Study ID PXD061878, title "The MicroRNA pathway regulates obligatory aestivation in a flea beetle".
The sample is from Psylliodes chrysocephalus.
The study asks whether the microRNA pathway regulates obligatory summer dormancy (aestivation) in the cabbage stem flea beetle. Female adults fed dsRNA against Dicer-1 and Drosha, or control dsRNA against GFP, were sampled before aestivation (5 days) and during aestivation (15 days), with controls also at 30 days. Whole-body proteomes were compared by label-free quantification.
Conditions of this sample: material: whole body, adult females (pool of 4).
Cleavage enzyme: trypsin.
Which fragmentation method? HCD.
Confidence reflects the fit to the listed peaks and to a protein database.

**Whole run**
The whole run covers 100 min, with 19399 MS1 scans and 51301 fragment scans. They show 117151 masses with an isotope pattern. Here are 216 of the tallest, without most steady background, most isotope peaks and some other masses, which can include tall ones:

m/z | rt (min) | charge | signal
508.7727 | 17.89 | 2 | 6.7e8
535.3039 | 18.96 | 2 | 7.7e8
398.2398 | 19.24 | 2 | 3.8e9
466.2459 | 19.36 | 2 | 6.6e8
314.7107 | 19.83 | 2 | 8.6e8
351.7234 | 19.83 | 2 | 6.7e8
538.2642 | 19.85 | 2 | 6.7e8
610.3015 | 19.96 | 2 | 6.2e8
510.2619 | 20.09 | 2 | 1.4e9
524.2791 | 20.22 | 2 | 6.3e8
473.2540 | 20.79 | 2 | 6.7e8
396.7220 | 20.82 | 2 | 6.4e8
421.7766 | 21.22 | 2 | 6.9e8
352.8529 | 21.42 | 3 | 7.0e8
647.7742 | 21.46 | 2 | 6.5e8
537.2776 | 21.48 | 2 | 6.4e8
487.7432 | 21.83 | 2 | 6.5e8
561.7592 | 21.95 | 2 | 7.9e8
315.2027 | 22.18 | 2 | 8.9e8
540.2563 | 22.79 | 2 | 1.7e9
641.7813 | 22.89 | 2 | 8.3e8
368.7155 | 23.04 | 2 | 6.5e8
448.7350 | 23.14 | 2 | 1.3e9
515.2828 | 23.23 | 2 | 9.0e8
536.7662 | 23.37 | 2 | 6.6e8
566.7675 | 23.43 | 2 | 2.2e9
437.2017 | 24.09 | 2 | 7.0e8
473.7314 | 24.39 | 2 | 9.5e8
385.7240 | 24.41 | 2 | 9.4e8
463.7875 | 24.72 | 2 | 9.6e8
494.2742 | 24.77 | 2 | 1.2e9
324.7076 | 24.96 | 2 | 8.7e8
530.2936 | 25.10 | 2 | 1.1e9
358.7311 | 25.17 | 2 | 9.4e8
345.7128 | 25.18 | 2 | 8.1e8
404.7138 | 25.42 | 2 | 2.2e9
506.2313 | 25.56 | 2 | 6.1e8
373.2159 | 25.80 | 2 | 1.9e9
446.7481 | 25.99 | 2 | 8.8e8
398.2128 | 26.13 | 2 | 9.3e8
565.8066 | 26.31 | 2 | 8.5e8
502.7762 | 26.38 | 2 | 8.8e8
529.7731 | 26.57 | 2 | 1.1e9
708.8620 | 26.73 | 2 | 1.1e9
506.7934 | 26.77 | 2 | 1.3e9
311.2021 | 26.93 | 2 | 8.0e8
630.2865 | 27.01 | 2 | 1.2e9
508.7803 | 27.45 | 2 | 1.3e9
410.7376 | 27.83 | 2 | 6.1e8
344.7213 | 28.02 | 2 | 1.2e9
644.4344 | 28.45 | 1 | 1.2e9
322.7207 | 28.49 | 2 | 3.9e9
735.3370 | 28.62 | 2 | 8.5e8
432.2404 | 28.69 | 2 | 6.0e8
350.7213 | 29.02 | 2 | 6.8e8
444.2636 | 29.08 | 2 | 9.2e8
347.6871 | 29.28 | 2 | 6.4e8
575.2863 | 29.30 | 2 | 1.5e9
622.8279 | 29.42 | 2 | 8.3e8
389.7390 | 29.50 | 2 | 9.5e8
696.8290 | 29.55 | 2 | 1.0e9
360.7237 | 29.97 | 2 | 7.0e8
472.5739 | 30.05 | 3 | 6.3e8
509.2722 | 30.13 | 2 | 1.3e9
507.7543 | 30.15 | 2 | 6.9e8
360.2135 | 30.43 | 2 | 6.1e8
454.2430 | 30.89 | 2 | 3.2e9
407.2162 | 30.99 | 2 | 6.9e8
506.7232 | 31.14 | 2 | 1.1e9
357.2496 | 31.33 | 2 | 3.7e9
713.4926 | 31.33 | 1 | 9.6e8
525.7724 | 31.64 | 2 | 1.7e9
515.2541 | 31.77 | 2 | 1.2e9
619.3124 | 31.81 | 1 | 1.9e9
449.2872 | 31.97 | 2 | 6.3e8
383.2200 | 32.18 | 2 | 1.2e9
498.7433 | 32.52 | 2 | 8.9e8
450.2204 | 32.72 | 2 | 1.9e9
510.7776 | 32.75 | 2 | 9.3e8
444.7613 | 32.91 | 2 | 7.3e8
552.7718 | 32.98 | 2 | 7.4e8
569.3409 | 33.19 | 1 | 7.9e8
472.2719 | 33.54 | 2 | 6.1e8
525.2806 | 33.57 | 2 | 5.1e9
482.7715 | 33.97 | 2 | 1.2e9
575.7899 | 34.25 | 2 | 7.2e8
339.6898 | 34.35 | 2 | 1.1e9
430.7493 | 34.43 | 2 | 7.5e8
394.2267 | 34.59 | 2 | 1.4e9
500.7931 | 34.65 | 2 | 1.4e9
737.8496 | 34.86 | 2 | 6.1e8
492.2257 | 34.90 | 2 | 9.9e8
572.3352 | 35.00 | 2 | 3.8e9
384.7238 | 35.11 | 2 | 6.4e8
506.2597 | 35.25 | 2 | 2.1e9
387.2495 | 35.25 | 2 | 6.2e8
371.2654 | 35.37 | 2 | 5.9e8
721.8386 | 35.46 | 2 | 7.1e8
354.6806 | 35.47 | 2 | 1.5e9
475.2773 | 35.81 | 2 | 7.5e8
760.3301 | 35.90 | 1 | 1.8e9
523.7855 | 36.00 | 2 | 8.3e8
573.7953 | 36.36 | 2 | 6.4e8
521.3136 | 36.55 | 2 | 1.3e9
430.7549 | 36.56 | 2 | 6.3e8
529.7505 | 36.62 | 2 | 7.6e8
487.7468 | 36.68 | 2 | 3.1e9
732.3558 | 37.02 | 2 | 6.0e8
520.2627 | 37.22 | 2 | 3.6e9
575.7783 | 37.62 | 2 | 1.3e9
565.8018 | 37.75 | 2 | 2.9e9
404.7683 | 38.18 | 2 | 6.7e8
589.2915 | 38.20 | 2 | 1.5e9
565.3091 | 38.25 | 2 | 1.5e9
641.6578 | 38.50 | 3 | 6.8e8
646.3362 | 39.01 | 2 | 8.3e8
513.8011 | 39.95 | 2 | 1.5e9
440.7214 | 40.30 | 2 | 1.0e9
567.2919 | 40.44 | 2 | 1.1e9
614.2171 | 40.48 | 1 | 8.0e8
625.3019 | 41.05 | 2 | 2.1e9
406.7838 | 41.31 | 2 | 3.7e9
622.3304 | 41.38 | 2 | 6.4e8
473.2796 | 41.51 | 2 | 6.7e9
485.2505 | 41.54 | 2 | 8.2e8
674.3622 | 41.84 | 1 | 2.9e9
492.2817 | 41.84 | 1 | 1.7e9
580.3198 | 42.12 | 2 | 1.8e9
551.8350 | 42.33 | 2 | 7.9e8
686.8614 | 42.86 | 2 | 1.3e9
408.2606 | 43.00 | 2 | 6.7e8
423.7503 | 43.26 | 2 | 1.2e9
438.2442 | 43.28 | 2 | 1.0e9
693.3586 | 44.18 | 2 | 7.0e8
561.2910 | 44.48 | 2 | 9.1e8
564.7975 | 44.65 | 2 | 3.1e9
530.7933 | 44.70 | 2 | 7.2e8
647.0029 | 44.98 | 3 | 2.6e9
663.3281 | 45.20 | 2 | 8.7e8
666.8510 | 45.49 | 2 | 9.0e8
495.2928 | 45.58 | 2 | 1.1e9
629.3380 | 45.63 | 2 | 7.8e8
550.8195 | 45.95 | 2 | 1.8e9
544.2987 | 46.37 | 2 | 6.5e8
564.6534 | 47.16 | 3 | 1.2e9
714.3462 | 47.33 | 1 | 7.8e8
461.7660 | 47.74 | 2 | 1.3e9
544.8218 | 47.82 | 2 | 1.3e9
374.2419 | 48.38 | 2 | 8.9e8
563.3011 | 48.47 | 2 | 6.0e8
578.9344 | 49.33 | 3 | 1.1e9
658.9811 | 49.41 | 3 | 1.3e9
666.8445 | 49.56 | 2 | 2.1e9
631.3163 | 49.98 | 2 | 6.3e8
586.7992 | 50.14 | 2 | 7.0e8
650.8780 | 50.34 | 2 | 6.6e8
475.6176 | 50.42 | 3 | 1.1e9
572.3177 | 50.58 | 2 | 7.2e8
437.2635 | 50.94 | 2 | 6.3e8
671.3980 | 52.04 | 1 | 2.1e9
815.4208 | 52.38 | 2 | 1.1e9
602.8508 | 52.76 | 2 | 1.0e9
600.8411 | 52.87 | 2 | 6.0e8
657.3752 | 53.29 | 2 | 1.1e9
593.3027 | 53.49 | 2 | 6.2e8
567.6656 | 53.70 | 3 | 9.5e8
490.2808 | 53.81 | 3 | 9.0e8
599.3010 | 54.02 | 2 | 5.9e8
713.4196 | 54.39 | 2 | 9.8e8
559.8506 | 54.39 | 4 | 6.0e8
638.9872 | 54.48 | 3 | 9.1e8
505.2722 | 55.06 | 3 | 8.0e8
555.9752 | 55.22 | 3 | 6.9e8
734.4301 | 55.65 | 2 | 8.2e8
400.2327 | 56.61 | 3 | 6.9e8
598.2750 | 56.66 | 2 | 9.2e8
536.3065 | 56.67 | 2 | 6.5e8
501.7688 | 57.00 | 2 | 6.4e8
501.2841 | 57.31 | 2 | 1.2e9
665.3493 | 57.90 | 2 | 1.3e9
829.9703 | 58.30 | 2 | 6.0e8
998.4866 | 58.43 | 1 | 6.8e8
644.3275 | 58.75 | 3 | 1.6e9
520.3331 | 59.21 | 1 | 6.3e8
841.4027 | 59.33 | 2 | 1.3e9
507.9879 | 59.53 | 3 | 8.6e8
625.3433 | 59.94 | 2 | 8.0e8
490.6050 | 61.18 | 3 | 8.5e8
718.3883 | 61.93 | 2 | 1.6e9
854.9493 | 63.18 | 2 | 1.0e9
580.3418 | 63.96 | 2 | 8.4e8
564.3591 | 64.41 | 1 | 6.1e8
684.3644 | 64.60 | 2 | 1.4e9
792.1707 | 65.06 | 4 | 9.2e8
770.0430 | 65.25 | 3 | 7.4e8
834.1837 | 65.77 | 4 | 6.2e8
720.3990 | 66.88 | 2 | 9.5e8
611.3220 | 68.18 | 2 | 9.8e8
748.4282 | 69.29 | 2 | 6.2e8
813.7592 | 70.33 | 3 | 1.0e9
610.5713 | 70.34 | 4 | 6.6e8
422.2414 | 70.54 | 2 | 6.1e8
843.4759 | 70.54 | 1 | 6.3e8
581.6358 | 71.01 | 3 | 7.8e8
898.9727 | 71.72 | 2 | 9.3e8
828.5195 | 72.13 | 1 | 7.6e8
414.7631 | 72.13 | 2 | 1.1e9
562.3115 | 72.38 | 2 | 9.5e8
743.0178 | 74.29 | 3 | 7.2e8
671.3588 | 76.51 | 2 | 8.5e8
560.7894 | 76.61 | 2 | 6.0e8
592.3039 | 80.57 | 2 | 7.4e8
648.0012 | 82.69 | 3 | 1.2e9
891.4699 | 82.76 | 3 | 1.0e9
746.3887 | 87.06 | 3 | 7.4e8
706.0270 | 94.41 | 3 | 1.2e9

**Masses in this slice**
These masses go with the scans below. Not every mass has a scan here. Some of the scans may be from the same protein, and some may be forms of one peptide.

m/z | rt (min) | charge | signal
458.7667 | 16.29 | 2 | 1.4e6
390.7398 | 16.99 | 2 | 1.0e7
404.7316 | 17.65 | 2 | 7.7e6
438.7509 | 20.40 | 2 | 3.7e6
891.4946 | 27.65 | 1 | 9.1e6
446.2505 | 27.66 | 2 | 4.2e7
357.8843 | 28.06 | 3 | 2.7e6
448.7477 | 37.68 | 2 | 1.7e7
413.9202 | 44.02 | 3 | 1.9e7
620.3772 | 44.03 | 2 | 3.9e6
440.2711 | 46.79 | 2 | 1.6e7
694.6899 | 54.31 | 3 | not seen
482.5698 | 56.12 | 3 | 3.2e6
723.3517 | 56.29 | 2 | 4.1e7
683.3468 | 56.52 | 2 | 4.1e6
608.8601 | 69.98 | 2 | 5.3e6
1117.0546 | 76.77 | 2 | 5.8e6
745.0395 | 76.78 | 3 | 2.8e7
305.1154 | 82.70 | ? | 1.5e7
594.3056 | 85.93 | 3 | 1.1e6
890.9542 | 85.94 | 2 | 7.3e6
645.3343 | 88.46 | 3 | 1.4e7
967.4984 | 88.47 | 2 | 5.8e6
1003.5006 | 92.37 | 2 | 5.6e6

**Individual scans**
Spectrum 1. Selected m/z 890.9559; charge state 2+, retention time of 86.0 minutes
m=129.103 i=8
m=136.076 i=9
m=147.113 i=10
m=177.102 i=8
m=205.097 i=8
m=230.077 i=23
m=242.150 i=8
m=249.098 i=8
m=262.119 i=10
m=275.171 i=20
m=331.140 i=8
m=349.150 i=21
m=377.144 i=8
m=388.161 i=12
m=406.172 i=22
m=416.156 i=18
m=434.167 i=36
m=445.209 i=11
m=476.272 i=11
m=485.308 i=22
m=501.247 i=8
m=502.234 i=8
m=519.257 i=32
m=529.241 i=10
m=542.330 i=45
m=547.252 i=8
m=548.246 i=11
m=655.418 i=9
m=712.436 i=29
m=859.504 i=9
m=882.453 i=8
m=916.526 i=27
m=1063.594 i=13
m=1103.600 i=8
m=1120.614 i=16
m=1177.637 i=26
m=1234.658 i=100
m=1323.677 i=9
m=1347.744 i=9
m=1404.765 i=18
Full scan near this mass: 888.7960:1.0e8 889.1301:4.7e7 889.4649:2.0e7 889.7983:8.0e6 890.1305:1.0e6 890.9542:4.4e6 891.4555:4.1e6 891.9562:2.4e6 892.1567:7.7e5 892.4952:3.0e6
Putative peptide: N[+0.9840]GGFGIGGGFGFGLGPLGAK
Conf.: high, 98%
Labelled peaks: 129.103 = y1-H2O | 147.113 = y1 | 177.102 = internal GF-CO | 205.097 = internal GF | 230.077 = b3 | 242.150 = internal LGA | 262.119 = internal GGF | 275.171 = y3 | 349.150 = a4 | 377.144 = b4 | 406.172 = a5 | 416.156 = b5-H2O | 434.167 = b5 | 485.308 = y5 | 519.257 = a6 | 529.241 = b6-H2O | 542.330 = y6 | 547.252 = b6 | 655.418 = y7 | 712.436 = y8 | 859.504 = y9 | 916.526 = y10 | 1063.594 = y11 | 1120.614 = y12 | 1177.637 = y13 | 1234.658 = y14 | 1347.744 = y15 | 1404.765 = y16

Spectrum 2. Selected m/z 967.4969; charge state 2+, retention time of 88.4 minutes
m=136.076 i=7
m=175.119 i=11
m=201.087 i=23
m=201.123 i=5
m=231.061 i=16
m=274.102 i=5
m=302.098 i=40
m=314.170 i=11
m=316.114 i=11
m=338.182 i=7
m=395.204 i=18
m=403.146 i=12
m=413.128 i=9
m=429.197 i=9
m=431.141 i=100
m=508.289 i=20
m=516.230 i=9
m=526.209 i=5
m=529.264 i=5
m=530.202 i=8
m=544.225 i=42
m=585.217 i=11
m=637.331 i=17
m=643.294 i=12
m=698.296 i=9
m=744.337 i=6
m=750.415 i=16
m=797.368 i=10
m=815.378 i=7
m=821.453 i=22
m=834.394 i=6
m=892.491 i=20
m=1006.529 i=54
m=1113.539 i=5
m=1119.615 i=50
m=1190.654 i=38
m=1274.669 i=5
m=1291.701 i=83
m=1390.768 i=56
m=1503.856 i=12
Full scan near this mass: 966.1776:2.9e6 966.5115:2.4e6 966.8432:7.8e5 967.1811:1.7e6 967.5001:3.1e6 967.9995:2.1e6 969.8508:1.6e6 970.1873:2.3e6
Putative peptide: DDAEIVTALNAALELGYR
Conf.: high, 99%
Labelled peaks: 136.076 = Imm-Y | 175.119 = y1 | 201.087 = internal AE | 201.123 = internal VT | 231.061 = b2 | 274.102 = a3 | 302.098 = b3 | 314.170 = internal AEI | 316.114 = internal DAE | 338.182 = y2 | 395.204 = y3 | 403.146 = a4 | 413.128 = b4-H2O | 429.197 = internal DAEI | 431.141 = b4 | 508.289 = y4 | 516.230 = a5 | 526.209 = b5-H2O | 544.225 = b5 | 637.331 = y5 | 643.294 = b6 | 744.337 = b7 | 750.415 = y6 | 797.368 = b8-H2O | 815.378 = b8 | 821.453 = y7 | 892.491 = y8 | 1006.529 = y9 | 1113.539 = b11 | 1119.615 = y10 | 1190.654 = y11 | 1274.669 = y12-NH3 | 1291.701 = y12 | 1390.768 = y13 | 1503.856 = y14

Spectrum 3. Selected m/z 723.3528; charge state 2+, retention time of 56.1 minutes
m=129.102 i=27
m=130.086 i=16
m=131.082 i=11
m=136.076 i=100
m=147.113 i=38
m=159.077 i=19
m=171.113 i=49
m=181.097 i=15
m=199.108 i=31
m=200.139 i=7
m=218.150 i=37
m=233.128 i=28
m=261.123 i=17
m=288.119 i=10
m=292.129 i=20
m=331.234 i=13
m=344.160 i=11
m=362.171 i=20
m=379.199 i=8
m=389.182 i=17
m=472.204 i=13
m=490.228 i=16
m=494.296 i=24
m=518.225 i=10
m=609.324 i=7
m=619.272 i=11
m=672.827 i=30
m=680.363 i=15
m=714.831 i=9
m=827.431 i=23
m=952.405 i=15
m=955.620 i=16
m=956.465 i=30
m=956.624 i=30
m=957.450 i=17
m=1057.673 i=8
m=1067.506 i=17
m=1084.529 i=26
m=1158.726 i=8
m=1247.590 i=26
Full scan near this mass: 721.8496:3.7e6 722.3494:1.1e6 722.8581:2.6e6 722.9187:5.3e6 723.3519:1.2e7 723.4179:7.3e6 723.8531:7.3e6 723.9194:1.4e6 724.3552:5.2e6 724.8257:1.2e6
Putative peptide: TPYQEFADYLAK
Conf.: high, 99%
Labelled peaks: 129.102 = y1-H2O | 130.086 = y1-NH3 | 136.076 = Imm-Y | 147.113 = y1 | 171.113 = a2 | 181.097 = b2-H2O | 199.108 = b2 | 200.139 = y2-H2O | 218.150 = y2 | 233.128 = internal PY-CO | 261.123 = internal PY | 292.129 = internal YQ | 331.234 = y3 | 344.160 = b3-H2O | 362.171 = b3 | 389.182 = internal PYQ | 490.228 = b4 | 494.296 = y4 | 518.225 = internal PYQE | 609.324 = y5 | 619.272 = b5 | 672.827 = y11++ | 680.363 = y6 | 714.831 = precursor-NH3++ | 827.431 = y7 | 952.405 = b8 | 956.465 = y8 | 1067.506 = y9-NH3 | 1084.529 = y9 | 1247.590 = y10

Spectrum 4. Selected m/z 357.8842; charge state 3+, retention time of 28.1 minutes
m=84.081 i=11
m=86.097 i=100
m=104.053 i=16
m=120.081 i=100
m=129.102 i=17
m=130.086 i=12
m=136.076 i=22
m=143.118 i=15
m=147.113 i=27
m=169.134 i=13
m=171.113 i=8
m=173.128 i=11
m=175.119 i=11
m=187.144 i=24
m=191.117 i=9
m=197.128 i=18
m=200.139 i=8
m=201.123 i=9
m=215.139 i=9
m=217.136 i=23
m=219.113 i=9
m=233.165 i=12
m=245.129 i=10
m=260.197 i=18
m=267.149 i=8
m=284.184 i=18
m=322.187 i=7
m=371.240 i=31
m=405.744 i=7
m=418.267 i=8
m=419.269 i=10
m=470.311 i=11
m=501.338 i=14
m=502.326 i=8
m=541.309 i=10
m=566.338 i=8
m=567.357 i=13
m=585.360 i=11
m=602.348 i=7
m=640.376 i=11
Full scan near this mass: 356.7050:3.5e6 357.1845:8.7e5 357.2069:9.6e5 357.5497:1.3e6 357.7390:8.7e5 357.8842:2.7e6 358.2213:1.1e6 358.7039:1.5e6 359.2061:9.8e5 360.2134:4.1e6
Putative peptide: LFAVVHVTGK picked at isotope +1
Conf.: medium, 75%
Also possible: something unlisted (very low, 25%)
Labelled peaks: 84.081 = Imm-K-NH3 | 86.097 = Imm-L/I | 120.081 = Imm-F | 129.102 = y1-H2O | 130.086 = y1-NH3 | 147.113 = y1 | 233.165 = a2 | 405.744 = y8++ | 541.309 = y5 | 640.376 = y6

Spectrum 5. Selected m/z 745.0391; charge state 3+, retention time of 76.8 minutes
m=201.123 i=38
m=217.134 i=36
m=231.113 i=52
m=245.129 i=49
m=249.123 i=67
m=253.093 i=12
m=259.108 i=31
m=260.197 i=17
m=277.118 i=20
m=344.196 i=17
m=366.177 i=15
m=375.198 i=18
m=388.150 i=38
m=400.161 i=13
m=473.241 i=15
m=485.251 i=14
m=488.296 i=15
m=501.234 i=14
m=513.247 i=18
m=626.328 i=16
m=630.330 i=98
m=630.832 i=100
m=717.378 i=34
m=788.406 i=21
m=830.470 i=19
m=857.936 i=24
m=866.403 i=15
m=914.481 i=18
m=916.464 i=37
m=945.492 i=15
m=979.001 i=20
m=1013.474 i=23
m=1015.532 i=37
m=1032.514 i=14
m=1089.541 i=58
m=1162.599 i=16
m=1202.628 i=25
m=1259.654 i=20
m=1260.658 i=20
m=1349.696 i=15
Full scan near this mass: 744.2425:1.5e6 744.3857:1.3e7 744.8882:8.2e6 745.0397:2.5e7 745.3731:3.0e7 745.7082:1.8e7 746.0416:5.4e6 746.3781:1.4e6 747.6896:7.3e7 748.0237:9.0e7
Putative peptide: EFEIIDHFIGSDLNDEVLK
Conf.: high, 99%
Labelled peaks: 249.123 = a2 | 253.093 = internal DH | 259.108 = b2-H2O | 260.197 = y2 | 277.118 = b2 | 366.177 = internal IDH | 388.150 = b3-H2O | 400.161 = internal DHF | 501.234 = b4-H2O | 513.247 = internal IDHF | 717.378 = y6 | 830.470 = y7 | 857.936 = y15++ | 866.403 = b7-H2O | 914.481 = y16++ | 945.492 = y8 | 979.001 = y17++ | 1013.474 = b8-H2O | 1032.514 = y9 | 1089.541 = y10 | 1202.628 = y11 | 1349.696 = y12
Probable second peptide in the scan: DIPFVQNWIAER (2+), giving 375.198 = y3 | 473.241 = b4 | 788.406 = y6 | 916.464 = y7 | 1015.532 = y8 | 1162.599 = y9 | 1259.654 = y10

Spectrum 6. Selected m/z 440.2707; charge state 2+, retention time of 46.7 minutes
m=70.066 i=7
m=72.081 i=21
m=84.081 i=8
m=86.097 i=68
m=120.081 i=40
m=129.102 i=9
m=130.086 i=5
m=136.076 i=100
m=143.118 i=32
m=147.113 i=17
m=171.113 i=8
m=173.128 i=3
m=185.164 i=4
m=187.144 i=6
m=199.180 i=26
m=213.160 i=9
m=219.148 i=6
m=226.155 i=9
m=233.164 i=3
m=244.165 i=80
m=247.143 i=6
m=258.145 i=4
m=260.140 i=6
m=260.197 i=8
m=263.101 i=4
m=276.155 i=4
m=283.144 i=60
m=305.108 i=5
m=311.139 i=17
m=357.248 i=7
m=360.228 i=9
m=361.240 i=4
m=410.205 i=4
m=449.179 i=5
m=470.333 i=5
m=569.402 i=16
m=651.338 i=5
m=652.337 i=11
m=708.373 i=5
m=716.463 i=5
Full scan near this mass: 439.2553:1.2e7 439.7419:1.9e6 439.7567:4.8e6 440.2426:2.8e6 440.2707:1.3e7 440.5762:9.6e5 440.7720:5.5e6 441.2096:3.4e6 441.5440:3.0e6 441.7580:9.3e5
Putative peptide: YFVLIPK
Conf.: high, 99%
Labelled peaks: 70.066 = Imm-P | 72.081 = Imm-V | 84.081 = Imm-K-NH3 | 86.097 = Imm-L/I | 120.081 = Imm-F | 129.102 = y1-H2O | 130.086 = y1-NH3 | 136.076 = Imm-Y | 147.113 = y1 | 185.164 = internal VL-CO | 213.160 = internal VL | 219.148 = internal FV-CO | 226.155 = y2-H2O | 244.165 = y2 | 247.143 = internal FV | 283.144 = a2 | 311.139 = b2 | 357.248 = y3 | 360.228 = internal FVL | 410.205 = b3 | 470.333 = y4 | 569.402 = y5 | 716.463 = y6

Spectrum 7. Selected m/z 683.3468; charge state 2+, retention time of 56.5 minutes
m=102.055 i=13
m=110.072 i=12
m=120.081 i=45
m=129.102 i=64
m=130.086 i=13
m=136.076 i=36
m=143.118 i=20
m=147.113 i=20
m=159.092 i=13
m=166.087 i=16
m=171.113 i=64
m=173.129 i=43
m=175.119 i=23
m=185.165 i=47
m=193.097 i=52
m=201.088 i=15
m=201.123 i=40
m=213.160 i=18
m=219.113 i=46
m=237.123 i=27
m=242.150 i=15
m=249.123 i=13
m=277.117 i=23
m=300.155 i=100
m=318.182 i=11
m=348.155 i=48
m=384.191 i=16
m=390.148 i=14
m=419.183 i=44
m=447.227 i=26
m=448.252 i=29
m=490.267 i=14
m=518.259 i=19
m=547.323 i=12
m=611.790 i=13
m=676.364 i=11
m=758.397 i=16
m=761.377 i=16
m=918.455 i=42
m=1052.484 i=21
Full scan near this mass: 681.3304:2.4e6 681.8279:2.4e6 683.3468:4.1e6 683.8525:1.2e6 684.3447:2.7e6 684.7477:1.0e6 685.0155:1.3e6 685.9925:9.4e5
Putative peptide: SLLGDSDFVDVAK
Conf.: fairly high, 90%
Labelled peaks: 120.081 = Imm-F | 129.102 = y1-H2O | 130.086 = y1-NH3 | 147.113 = y1 | 173.129 = a2 | 201.123 = b2 | 1052.484 = y10

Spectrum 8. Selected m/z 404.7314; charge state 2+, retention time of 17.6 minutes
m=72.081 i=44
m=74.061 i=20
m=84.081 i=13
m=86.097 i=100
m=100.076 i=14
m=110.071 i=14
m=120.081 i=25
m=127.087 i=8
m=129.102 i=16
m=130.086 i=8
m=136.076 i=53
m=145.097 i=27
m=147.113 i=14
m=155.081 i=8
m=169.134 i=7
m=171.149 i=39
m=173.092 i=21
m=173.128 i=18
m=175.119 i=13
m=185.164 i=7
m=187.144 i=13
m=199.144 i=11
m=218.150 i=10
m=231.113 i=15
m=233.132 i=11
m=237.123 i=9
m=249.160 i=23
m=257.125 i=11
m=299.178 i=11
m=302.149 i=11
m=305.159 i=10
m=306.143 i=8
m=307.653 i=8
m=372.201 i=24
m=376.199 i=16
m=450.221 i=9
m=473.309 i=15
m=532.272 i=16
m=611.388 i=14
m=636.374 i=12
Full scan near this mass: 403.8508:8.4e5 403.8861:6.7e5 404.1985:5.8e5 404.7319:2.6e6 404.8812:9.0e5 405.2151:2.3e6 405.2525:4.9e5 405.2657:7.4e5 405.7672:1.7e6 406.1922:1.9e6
Putative peptide: ATYAAIAK
Conf.: high, 98%
Labelled peaks: 74.061 = Imm-T | 84.081 = Imm-K-NH3 | 86.097 = Imm-L/I | 129.102 = y1-H2O | 130.086 = y1-NH3 | 136.076 = Imm-Y | 145.097 = a2 | 147.113 = y1 | 155.081 = b2-H2O | 173.092 = b2 | 218.150 = y2 | 306.143 = internal YAA | 473.309 = y5 | 636.374 = y6

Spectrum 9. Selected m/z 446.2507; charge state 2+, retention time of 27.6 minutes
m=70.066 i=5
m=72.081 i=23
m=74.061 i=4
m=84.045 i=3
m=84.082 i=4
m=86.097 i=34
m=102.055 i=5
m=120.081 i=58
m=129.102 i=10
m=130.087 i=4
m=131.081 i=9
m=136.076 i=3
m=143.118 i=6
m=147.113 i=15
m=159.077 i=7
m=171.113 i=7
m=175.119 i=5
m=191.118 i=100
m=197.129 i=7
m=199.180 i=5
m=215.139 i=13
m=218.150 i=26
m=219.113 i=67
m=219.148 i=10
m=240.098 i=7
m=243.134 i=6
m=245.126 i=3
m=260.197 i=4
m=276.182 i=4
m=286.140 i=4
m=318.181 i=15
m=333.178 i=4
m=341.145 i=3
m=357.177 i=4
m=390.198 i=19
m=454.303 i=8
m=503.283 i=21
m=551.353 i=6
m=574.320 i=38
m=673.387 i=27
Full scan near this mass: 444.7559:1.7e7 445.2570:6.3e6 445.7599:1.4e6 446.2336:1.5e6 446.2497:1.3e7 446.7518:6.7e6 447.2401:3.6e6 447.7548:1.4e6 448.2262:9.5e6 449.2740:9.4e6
Putative peptide: AFVAIGDAK
Conf.: high, 99%
Labelled peaks: 72.081 = Imm-V | 84.082 = Imm-K-NH3 | 86.097 = Imm-L/I | 120.081 = Imm-F | 129.102 = y1-H2O | 130.087 = y1-NH3 | 143.118 = internal VA-CO | 147.113 = y1 | 171.113 = internal VA | 191.118 = a2 | 218.150 = y2 | 219.113 = b2 | 286.140 = internal IGD | 318.181 = b3 | 333.178 = y3 | 357.177 = internal AIGD | 390.198 = y4 | 503.283 = y5 | 574.320 = y6 | 673.387 = y7

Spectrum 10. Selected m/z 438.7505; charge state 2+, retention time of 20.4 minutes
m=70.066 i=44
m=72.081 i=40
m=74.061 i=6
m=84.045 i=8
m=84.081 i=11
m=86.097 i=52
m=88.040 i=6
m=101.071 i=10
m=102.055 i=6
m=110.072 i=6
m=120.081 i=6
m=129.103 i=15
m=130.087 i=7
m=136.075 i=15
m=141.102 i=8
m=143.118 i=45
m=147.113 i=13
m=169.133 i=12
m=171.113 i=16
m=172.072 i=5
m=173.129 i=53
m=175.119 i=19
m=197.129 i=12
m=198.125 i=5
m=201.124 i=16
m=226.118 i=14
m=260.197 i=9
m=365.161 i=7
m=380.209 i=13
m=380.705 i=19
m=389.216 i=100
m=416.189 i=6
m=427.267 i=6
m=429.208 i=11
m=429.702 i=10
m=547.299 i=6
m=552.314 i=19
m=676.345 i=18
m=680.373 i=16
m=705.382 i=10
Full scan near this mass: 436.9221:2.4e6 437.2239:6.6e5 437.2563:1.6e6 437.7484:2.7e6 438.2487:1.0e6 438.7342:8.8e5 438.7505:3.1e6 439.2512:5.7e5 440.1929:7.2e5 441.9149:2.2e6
Putative peptide: VPQTYLR
Conf.: fairly high, 95%
Labelled peaks: 70.066 = Imm-P | 72.081 = Imm-V | 74.061 = Imm-T | 84.045 = Imm-Q-NH3 | 86.097 = Imm-L/I | 101.071 = Imm-Q | 136.075 = Imm-Y | 169.133 = a2 | 175.119 = y1 | 197.129 = b2 | 198.125 = internal PQ-CO | 226.118 = internal PQ | 380.209 = y6-H2O++ | 380.705 = y6-NH3++ | 389.216 = y6++ | 552.314 = y4 | 680.373 = y5

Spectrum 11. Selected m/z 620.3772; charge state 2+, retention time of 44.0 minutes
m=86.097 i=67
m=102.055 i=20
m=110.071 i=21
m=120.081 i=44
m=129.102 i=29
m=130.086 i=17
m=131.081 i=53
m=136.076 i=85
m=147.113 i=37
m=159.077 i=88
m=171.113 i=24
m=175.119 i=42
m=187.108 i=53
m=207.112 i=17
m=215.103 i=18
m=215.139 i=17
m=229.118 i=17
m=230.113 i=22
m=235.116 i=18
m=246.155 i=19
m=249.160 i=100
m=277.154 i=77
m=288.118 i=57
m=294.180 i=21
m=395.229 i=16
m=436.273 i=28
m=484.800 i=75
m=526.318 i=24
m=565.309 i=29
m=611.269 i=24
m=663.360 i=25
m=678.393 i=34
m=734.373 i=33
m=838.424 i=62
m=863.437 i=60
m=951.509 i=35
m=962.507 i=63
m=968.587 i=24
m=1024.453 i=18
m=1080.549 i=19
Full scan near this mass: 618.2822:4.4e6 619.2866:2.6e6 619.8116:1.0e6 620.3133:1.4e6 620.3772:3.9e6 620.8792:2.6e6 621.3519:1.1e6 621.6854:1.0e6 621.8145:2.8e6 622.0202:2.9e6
Putative peptide: IGTPHLLITFK
Conf.: high, 99%
Labelled peaks: 86.097 = Imm-L/I | 110.071 = Imm-H | 120.081 = Imm-F | 129.102 = y1-H2O | 130.086 = y1-NH3 | 147.113 = y1 | 171.113 = b2 | 277.154 = y2-NH3 | 294.180 = y2 | 395.229 = y3 | 436.273 = y7++ | 484.800 = y8++ | 526.318 = y9-H2O++ | 968.587 = y8
Probable second peptide in the scan: SAELC[+57.0215]LNLYR (2+), giving 159.077 = b2 | 175.119 = y1 | 288.118 = b3 | 565.309 = y4 | 678.393 = y5 | 838.424 = y6 | 951.509 = y7 | 1080.549 = y8

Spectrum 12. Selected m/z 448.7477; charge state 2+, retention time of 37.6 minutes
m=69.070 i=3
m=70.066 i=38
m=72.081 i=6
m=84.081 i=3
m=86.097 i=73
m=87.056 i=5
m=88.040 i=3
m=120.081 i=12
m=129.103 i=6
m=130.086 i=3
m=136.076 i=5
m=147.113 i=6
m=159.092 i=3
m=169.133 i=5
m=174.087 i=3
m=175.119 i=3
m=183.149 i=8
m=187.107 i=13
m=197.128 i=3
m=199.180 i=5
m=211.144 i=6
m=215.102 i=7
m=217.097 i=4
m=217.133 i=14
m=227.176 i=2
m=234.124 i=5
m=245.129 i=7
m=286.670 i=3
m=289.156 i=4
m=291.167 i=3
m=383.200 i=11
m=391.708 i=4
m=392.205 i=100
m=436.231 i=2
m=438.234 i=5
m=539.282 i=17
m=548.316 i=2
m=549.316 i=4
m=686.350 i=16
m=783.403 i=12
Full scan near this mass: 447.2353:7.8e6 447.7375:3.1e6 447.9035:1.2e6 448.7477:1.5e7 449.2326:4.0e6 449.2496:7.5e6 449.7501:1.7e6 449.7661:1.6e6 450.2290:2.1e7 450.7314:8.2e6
Putative peptide: IPFTFGSK
Conf.: high, 99%
Labelled peaks: 70.066 = Imm-P | 84.081 = Imm-K-NH3 | 86.097 = Imm-L/I | 120.081 = Imm-F | 129.103 = y1-H2O | 130.086 = y1-NH3 | 147.113 = y1 | 183.149 = a2 | 211.144 = b2 | 217.133 = internal PF-CO | 245.129 = internal PF | 291.167 = y3 | 383.200 = y7-H2O++ | 392.205 = y7++ | 438.234 = y4 | 539.282 = y5 | 686.350 = y6 | 783.403 = y7

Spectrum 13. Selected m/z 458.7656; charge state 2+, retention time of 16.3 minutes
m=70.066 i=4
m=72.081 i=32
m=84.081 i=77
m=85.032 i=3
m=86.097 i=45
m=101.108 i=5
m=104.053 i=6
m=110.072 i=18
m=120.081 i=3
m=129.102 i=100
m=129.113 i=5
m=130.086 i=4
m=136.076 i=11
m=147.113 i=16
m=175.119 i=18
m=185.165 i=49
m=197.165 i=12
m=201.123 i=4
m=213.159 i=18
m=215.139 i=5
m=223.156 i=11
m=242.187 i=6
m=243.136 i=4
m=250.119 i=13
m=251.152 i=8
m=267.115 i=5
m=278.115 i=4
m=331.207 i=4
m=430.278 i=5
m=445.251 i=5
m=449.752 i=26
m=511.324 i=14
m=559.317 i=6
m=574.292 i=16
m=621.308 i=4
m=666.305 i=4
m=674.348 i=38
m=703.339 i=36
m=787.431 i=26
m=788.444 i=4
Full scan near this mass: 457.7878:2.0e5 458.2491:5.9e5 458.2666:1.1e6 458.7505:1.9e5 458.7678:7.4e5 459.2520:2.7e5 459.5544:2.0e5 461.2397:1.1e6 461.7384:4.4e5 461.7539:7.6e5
Putative peptide: KLDEVVGR picked at isotope +1
Conf.: fairly high, 90%
Labelled peaks: 72.081 = Imm-V | 84.081 = Imm-K-NH3 | 86.097 = Imm-L/I | 101.108 = a1 | 129.113 = Imm-R | 175.119 = y1 | 242.187 = b2 | 331.207 = y3 | 430.278 = y4 | 449.752 = precursor-NH3++ | 559.317 = y5 | 674.348 = y6 | 787.431 = y7

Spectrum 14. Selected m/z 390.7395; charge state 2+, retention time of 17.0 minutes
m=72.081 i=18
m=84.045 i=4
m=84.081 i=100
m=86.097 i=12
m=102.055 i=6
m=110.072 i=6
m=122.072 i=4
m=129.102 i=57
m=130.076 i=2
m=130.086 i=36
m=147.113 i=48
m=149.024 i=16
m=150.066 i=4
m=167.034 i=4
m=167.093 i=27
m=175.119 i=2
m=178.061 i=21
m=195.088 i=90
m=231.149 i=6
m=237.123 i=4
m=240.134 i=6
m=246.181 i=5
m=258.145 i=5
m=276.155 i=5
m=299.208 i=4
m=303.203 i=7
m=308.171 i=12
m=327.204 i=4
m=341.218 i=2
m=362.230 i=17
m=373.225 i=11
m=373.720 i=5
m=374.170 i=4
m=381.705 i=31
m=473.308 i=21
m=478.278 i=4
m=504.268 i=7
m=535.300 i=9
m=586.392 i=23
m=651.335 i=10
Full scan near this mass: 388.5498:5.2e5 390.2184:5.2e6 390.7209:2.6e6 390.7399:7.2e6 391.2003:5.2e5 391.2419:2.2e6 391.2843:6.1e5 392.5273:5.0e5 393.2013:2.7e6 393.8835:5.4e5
Putative peptide: GHIGLGVK
Conf.: high, 99%
Labelled peaks: 72.081 = Imm-V | 84.081 = Imm-K-NH3 | 86.097 = Imm-L/I | 110.072 = Imm-H | 129.102 = y1-H2O | 130.086 = y1-NH3 | 147.113 = y1 | 167.093 = a2 | 195.088 = b2 | 246.181 = y2 | 303.203 = y3 | 308.171 = b3 | 327.204 = internal GLGV | 341.218 = internal IGLG | 362.230 = y7++ | 473.308 = y5 | 478.278 = b5 | 535.300 = b6 | 586.392 = y6

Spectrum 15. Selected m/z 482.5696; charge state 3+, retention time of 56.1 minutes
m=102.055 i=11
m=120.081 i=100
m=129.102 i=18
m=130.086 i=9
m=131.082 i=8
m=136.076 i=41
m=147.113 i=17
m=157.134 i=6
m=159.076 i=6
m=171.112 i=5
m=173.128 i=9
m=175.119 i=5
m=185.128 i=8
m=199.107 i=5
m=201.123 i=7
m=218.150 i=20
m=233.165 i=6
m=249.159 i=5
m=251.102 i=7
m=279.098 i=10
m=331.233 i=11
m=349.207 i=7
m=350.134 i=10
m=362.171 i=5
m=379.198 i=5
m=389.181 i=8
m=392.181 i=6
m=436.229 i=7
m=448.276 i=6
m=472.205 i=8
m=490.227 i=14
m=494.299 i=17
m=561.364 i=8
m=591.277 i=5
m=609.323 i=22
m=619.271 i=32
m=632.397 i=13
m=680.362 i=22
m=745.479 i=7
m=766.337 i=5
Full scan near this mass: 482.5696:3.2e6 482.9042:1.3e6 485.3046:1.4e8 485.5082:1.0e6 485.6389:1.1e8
The same neutral mass as scan 3, in a different charge state and at about the same time. Shared peaks include that scan's b4, b5, y1, y2, y3, y4, y5 and y6.
Putative peptide: TPYQEFADYLAK
Conf.: high, 99%
Labelled peaks: 102.055 = Imm-E | 120.081 = Imm-F | 129.102 = y1-H2O | 130.086 = y1-NH3 | 136.076 = Imm-Y | 147.113 = y1 | 157.134 = internal LA-CO | 171.112 = a2 | 185.128 = internal LA | 199.107 = b2 | 201.123 = y2-NH3 | 218.150 = y2 | 251.102 = internal DY-CO | 279.098 = internal DY | 331.233 = y3 | 350.134 = internal ADY | 362.171 = b3 | 389.181 = internal PYQ | 392.181 = internal DYL | 490.227 = b4 | 494.299 = y4 | 591.277 = a5 | 609.323 = y5 | 619.271 = b5 | 680.362 = y6 | 766.337 = b6
Probable second peptide in the scan: SAETTPLIAIVTTK (3+), giving 159.076 = b2 | 349.207 = y3 | 448.276 = y4 | 561.364 = y5 | 632.397 = y6 | 745.479 = y7

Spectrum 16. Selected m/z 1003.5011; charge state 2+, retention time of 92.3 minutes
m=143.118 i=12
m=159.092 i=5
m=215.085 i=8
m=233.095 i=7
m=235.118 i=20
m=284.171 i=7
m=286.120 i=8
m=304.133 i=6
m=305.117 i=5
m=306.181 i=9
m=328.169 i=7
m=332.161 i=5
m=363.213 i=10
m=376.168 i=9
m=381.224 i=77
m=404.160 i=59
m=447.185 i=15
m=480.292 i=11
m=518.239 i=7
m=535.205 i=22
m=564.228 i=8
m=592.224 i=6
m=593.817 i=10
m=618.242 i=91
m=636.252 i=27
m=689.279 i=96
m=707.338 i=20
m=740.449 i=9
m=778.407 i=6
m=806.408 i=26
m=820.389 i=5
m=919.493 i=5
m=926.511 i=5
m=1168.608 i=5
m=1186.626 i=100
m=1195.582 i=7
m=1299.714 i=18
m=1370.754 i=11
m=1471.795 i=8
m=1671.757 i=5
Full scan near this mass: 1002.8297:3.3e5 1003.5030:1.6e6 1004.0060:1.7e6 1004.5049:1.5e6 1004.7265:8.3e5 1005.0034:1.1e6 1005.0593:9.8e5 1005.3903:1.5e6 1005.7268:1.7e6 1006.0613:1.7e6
Putative peptide: C[+39.9949]FIMTALPYADFLVPHK
Conf.: medium, 70%
Also possible: something unlisted (very low, 30%)
Labelled peaks: 215.085 = internal MT-H2O | 233.095 = internal MT | 235.118 = internal PH | 284.171 = y2 | 286.120 = internal MTA-H2O | 304.133 = internal MTA | 332.161 = internal PYA | 363.213 = y3-H2O | 376.168 = a3 | 381.224 = y3 | 404.160 = b3 | 447.185 = internal PYAD | 480.292 = y4 | 535.205 = b4 | 593.817 = y10++ | 618.242 = b5-H2O | 636.252 = b5 | 689.279 = b6-H2O | 707.338 = internal PYADFL | 740.449 = y6 | 926.511 = y8 | 1168.608 = y10-H2O | 1186.626 = y10 | 1299.714 = y11 | 1370.754 = y12 | 1471.795 = y13

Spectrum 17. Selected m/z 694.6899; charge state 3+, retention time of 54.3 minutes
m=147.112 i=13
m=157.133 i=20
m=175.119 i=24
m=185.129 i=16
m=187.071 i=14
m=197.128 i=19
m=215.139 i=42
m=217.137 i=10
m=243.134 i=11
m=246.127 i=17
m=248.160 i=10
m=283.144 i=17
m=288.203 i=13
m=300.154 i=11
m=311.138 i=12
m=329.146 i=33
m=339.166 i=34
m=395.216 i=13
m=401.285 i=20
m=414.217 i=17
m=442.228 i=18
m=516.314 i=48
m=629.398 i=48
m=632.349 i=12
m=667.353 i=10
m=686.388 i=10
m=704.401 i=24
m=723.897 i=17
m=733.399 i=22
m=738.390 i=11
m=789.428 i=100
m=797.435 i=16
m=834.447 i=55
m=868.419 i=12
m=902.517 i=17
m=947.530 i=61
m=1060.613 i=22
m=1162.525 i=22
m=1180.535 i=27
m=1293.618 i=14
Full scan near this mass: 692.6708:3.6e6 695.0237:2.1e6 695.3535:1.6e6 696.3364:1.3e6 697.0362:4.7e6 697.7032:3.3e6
Putative peptide: EINMFLEDGTVKPPVYTK picked at isotope +1
Conf.: fairly high, 85%
Also possible: EIN[+0.9840]MFLEDGTVKPPVYTK (very low, 5%)
Deamidation and a 13C precursor both add about 1 Da.
Labelled peaks, taking the likeliest candidate: 147.112 = y1 | 215.139 = a2 | 243.134 = b2 | 248.160 = y2 | 339.166 = b3-H2O | 667.353 = y12++ | 686.388 = y6-H2O | 704.401 = y6 | 723.897 = y13++ | 797.435 = y14++

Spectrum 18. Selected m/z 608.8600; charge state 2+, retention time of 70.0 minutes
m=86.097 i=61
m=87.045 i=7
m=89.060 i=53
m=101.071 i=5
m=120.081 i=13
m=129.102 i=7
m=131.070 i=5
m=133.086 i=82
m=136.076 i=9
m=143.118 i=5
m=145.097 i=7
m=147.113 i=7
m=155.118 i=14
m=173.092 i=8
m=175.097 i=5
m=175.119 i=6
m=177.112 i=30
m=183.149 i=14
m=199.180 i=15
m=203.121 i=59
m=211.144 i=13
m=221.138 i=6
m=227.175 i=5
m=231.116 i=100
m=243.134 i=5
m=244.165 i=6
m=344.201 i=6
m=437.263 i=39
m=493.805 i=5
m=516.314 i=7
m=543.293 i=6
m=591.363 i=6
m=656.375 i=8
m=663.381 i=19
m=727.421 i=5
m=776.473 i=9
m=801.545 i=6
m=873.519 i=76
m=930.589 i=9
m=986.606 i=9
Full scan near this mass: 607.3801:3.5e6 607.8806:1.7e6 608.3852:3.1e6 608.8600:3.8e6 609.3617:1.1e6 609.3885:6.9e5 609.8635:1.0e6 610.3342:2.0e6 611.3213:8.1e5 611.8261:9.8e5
Putative peptide: VMIPLFGQLAK
Conf.: high, 99%
Labelled peaks: 86.097 = Imm-L/I | 101.071 = Imm-Q | 120.081 = Imm-F | 129.102 = y1-H2O | 147.113 = y1 | 183.149 = internal IP-CO | 203.121 = a2 | 211.144 = internal IP | 231.116 = b2 | 344.201 = b3 | 437.263 = y8++ | 493.805 = y9++ | 516.314 = y5 | 543.293 = internal PLFGQ | 656.375 = internal PLFGQL | 663.381 = y6 | 776.473 = y7 | 873.519 = y8 | 986.606 = y9

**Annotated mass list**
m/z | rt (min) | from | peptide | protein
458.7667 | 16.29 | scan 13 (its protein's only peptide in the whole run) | KLDEVVGR picked at isotope +1 | Reverse transcriptase domain-containing protein (A0A9P0D5U8) (rests on one peptide)
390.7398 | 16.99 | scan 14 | GHIGLGVK | Small ribosomal subunit protein uS5 (A0A9P0G709)
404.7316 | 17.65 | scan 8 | ATYAAIAK | Small ribosomal subunit protein uS5 (A0A9P0G709)
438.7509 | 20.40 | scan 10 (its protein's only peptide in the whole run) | VPQTYLR | Large ribosomal subunit protein bL21m (A0A9P0G8A8) (rests on one peptide)
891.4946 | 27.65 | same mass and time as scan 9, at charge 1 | AFVAIGDAK | Small ribosomal subunit protein uS5 (A0A9P0G709)
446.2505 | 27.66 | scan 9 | AFVAIGDAK | Small ribosomal subunit protein uS5 (A0A9P0G709)
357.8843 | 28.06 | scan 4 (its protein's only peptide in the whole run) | LFAVVHVTGK picked at isotope +1 (uncertain) | Large ribosomal subunit protein bL21m (A0A9P0G8A8), if the peptide is right (rests on one peptide)
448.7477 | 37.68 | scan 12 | IPFTFGSK | Ku domain-containing protein (A0A9P0G8Q2)
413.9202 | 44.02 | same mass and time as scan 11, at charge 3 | IGTPHLLITFK | Ku domain-containing protein (A0A9P0G8Q2)
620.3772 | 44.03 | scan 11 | IGTPHLLITFK | Ku domain-containing protein (A0A9P0G8Q2)
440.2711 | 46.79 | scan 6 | YFVLIPK | Ku domain-containing protein (A0A9P0G8Q2)
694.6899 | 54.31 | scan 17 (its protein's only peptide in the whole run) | EINMFLEDGTVKPPVYTK picked at isotope +1 | Doublecortin domain-containing protein (A0A9P0GG97) (rests on one peptide)
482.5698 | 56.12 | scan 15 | TPYQEFADYLAK | Small ribosomal subunit protein uS5 (A0A9P0G709)
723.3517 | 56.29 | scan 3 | TPYQEFADYLAK | Small ribosomal subunit protein uS5 (A0A9P0G709)
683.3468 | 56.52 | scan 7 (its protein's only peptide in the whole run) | SLLGDSDFVDVAK | Gamma-glutamyltranspeptidase 1 (A0A9P0GG52) (rests on one peptide)
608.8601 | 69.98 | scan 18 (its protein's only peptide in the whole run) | VMIPLFGQLAK | Serine/threonine protein phosphatase 2A regulatory subunit (A0A9P0GD40) (rests on one peptide)
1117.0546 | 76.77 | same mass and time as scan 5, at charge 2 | EFEIIDHFIGSDLNDEVLK | Small ribosomal subunit protein uS5 (A0A9P0G709)
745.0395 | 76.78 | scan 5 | EFEIIDHFIGSDLNDEVLK | Small ribosomal subunit protein uS5 (A0A9P0G709)
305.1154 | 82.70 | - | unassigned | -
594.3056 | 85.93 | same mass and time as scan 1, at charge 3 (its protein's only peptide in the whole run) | N[+0.9840]GGFGIGGGFGFGLGPLGAK | Uncharacterized protein (A0A9P0CJY5) (rests on one peptide)
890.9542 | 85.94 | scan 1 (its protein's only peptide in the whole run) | N[+0.9840]GGFGIGGGFGFGLGPLGAK | Uncharacterized protein (A0A9P0CJY5) (rests on one peptide)
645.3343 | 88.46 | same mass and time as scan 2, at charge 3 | DDAEIVTALNAALELGYR | NADP-dependent oxidoreductase domain-containing protein (A0A9P0G7Y2)
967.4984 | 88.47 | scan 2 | DDAEIVTALNAALELGYR | NADP-dependent oxidoreductase domain-containing protein (A0A9P0G7Y2)
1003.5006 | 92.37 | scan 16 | C[+39.9949]FIMTALPYADFLVPHK (uncertain) | Ku domain-containing protein (A0A9P0G8Q2), if the peptide is right

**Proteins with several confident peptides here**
- Scans 3, 5, 8, 9, 14 and 15: 5 peptides of Small ribosomal subunit protein uS5 (PSYICH_LOCUS2080, A0A9P0G709). These scans cover residues 80-98, 116-132, 229-236 and 254-265 of its 279 residues.
- Scans 6, 11 and 12: 3 peptides of Ku domain-containing protein (PSYICH_LOCUS2976, A0A9P0G8Q2). These scans cover residues 204-214, 224-231 and 366-372 of its 495 residues. Scan 16 may belong here too.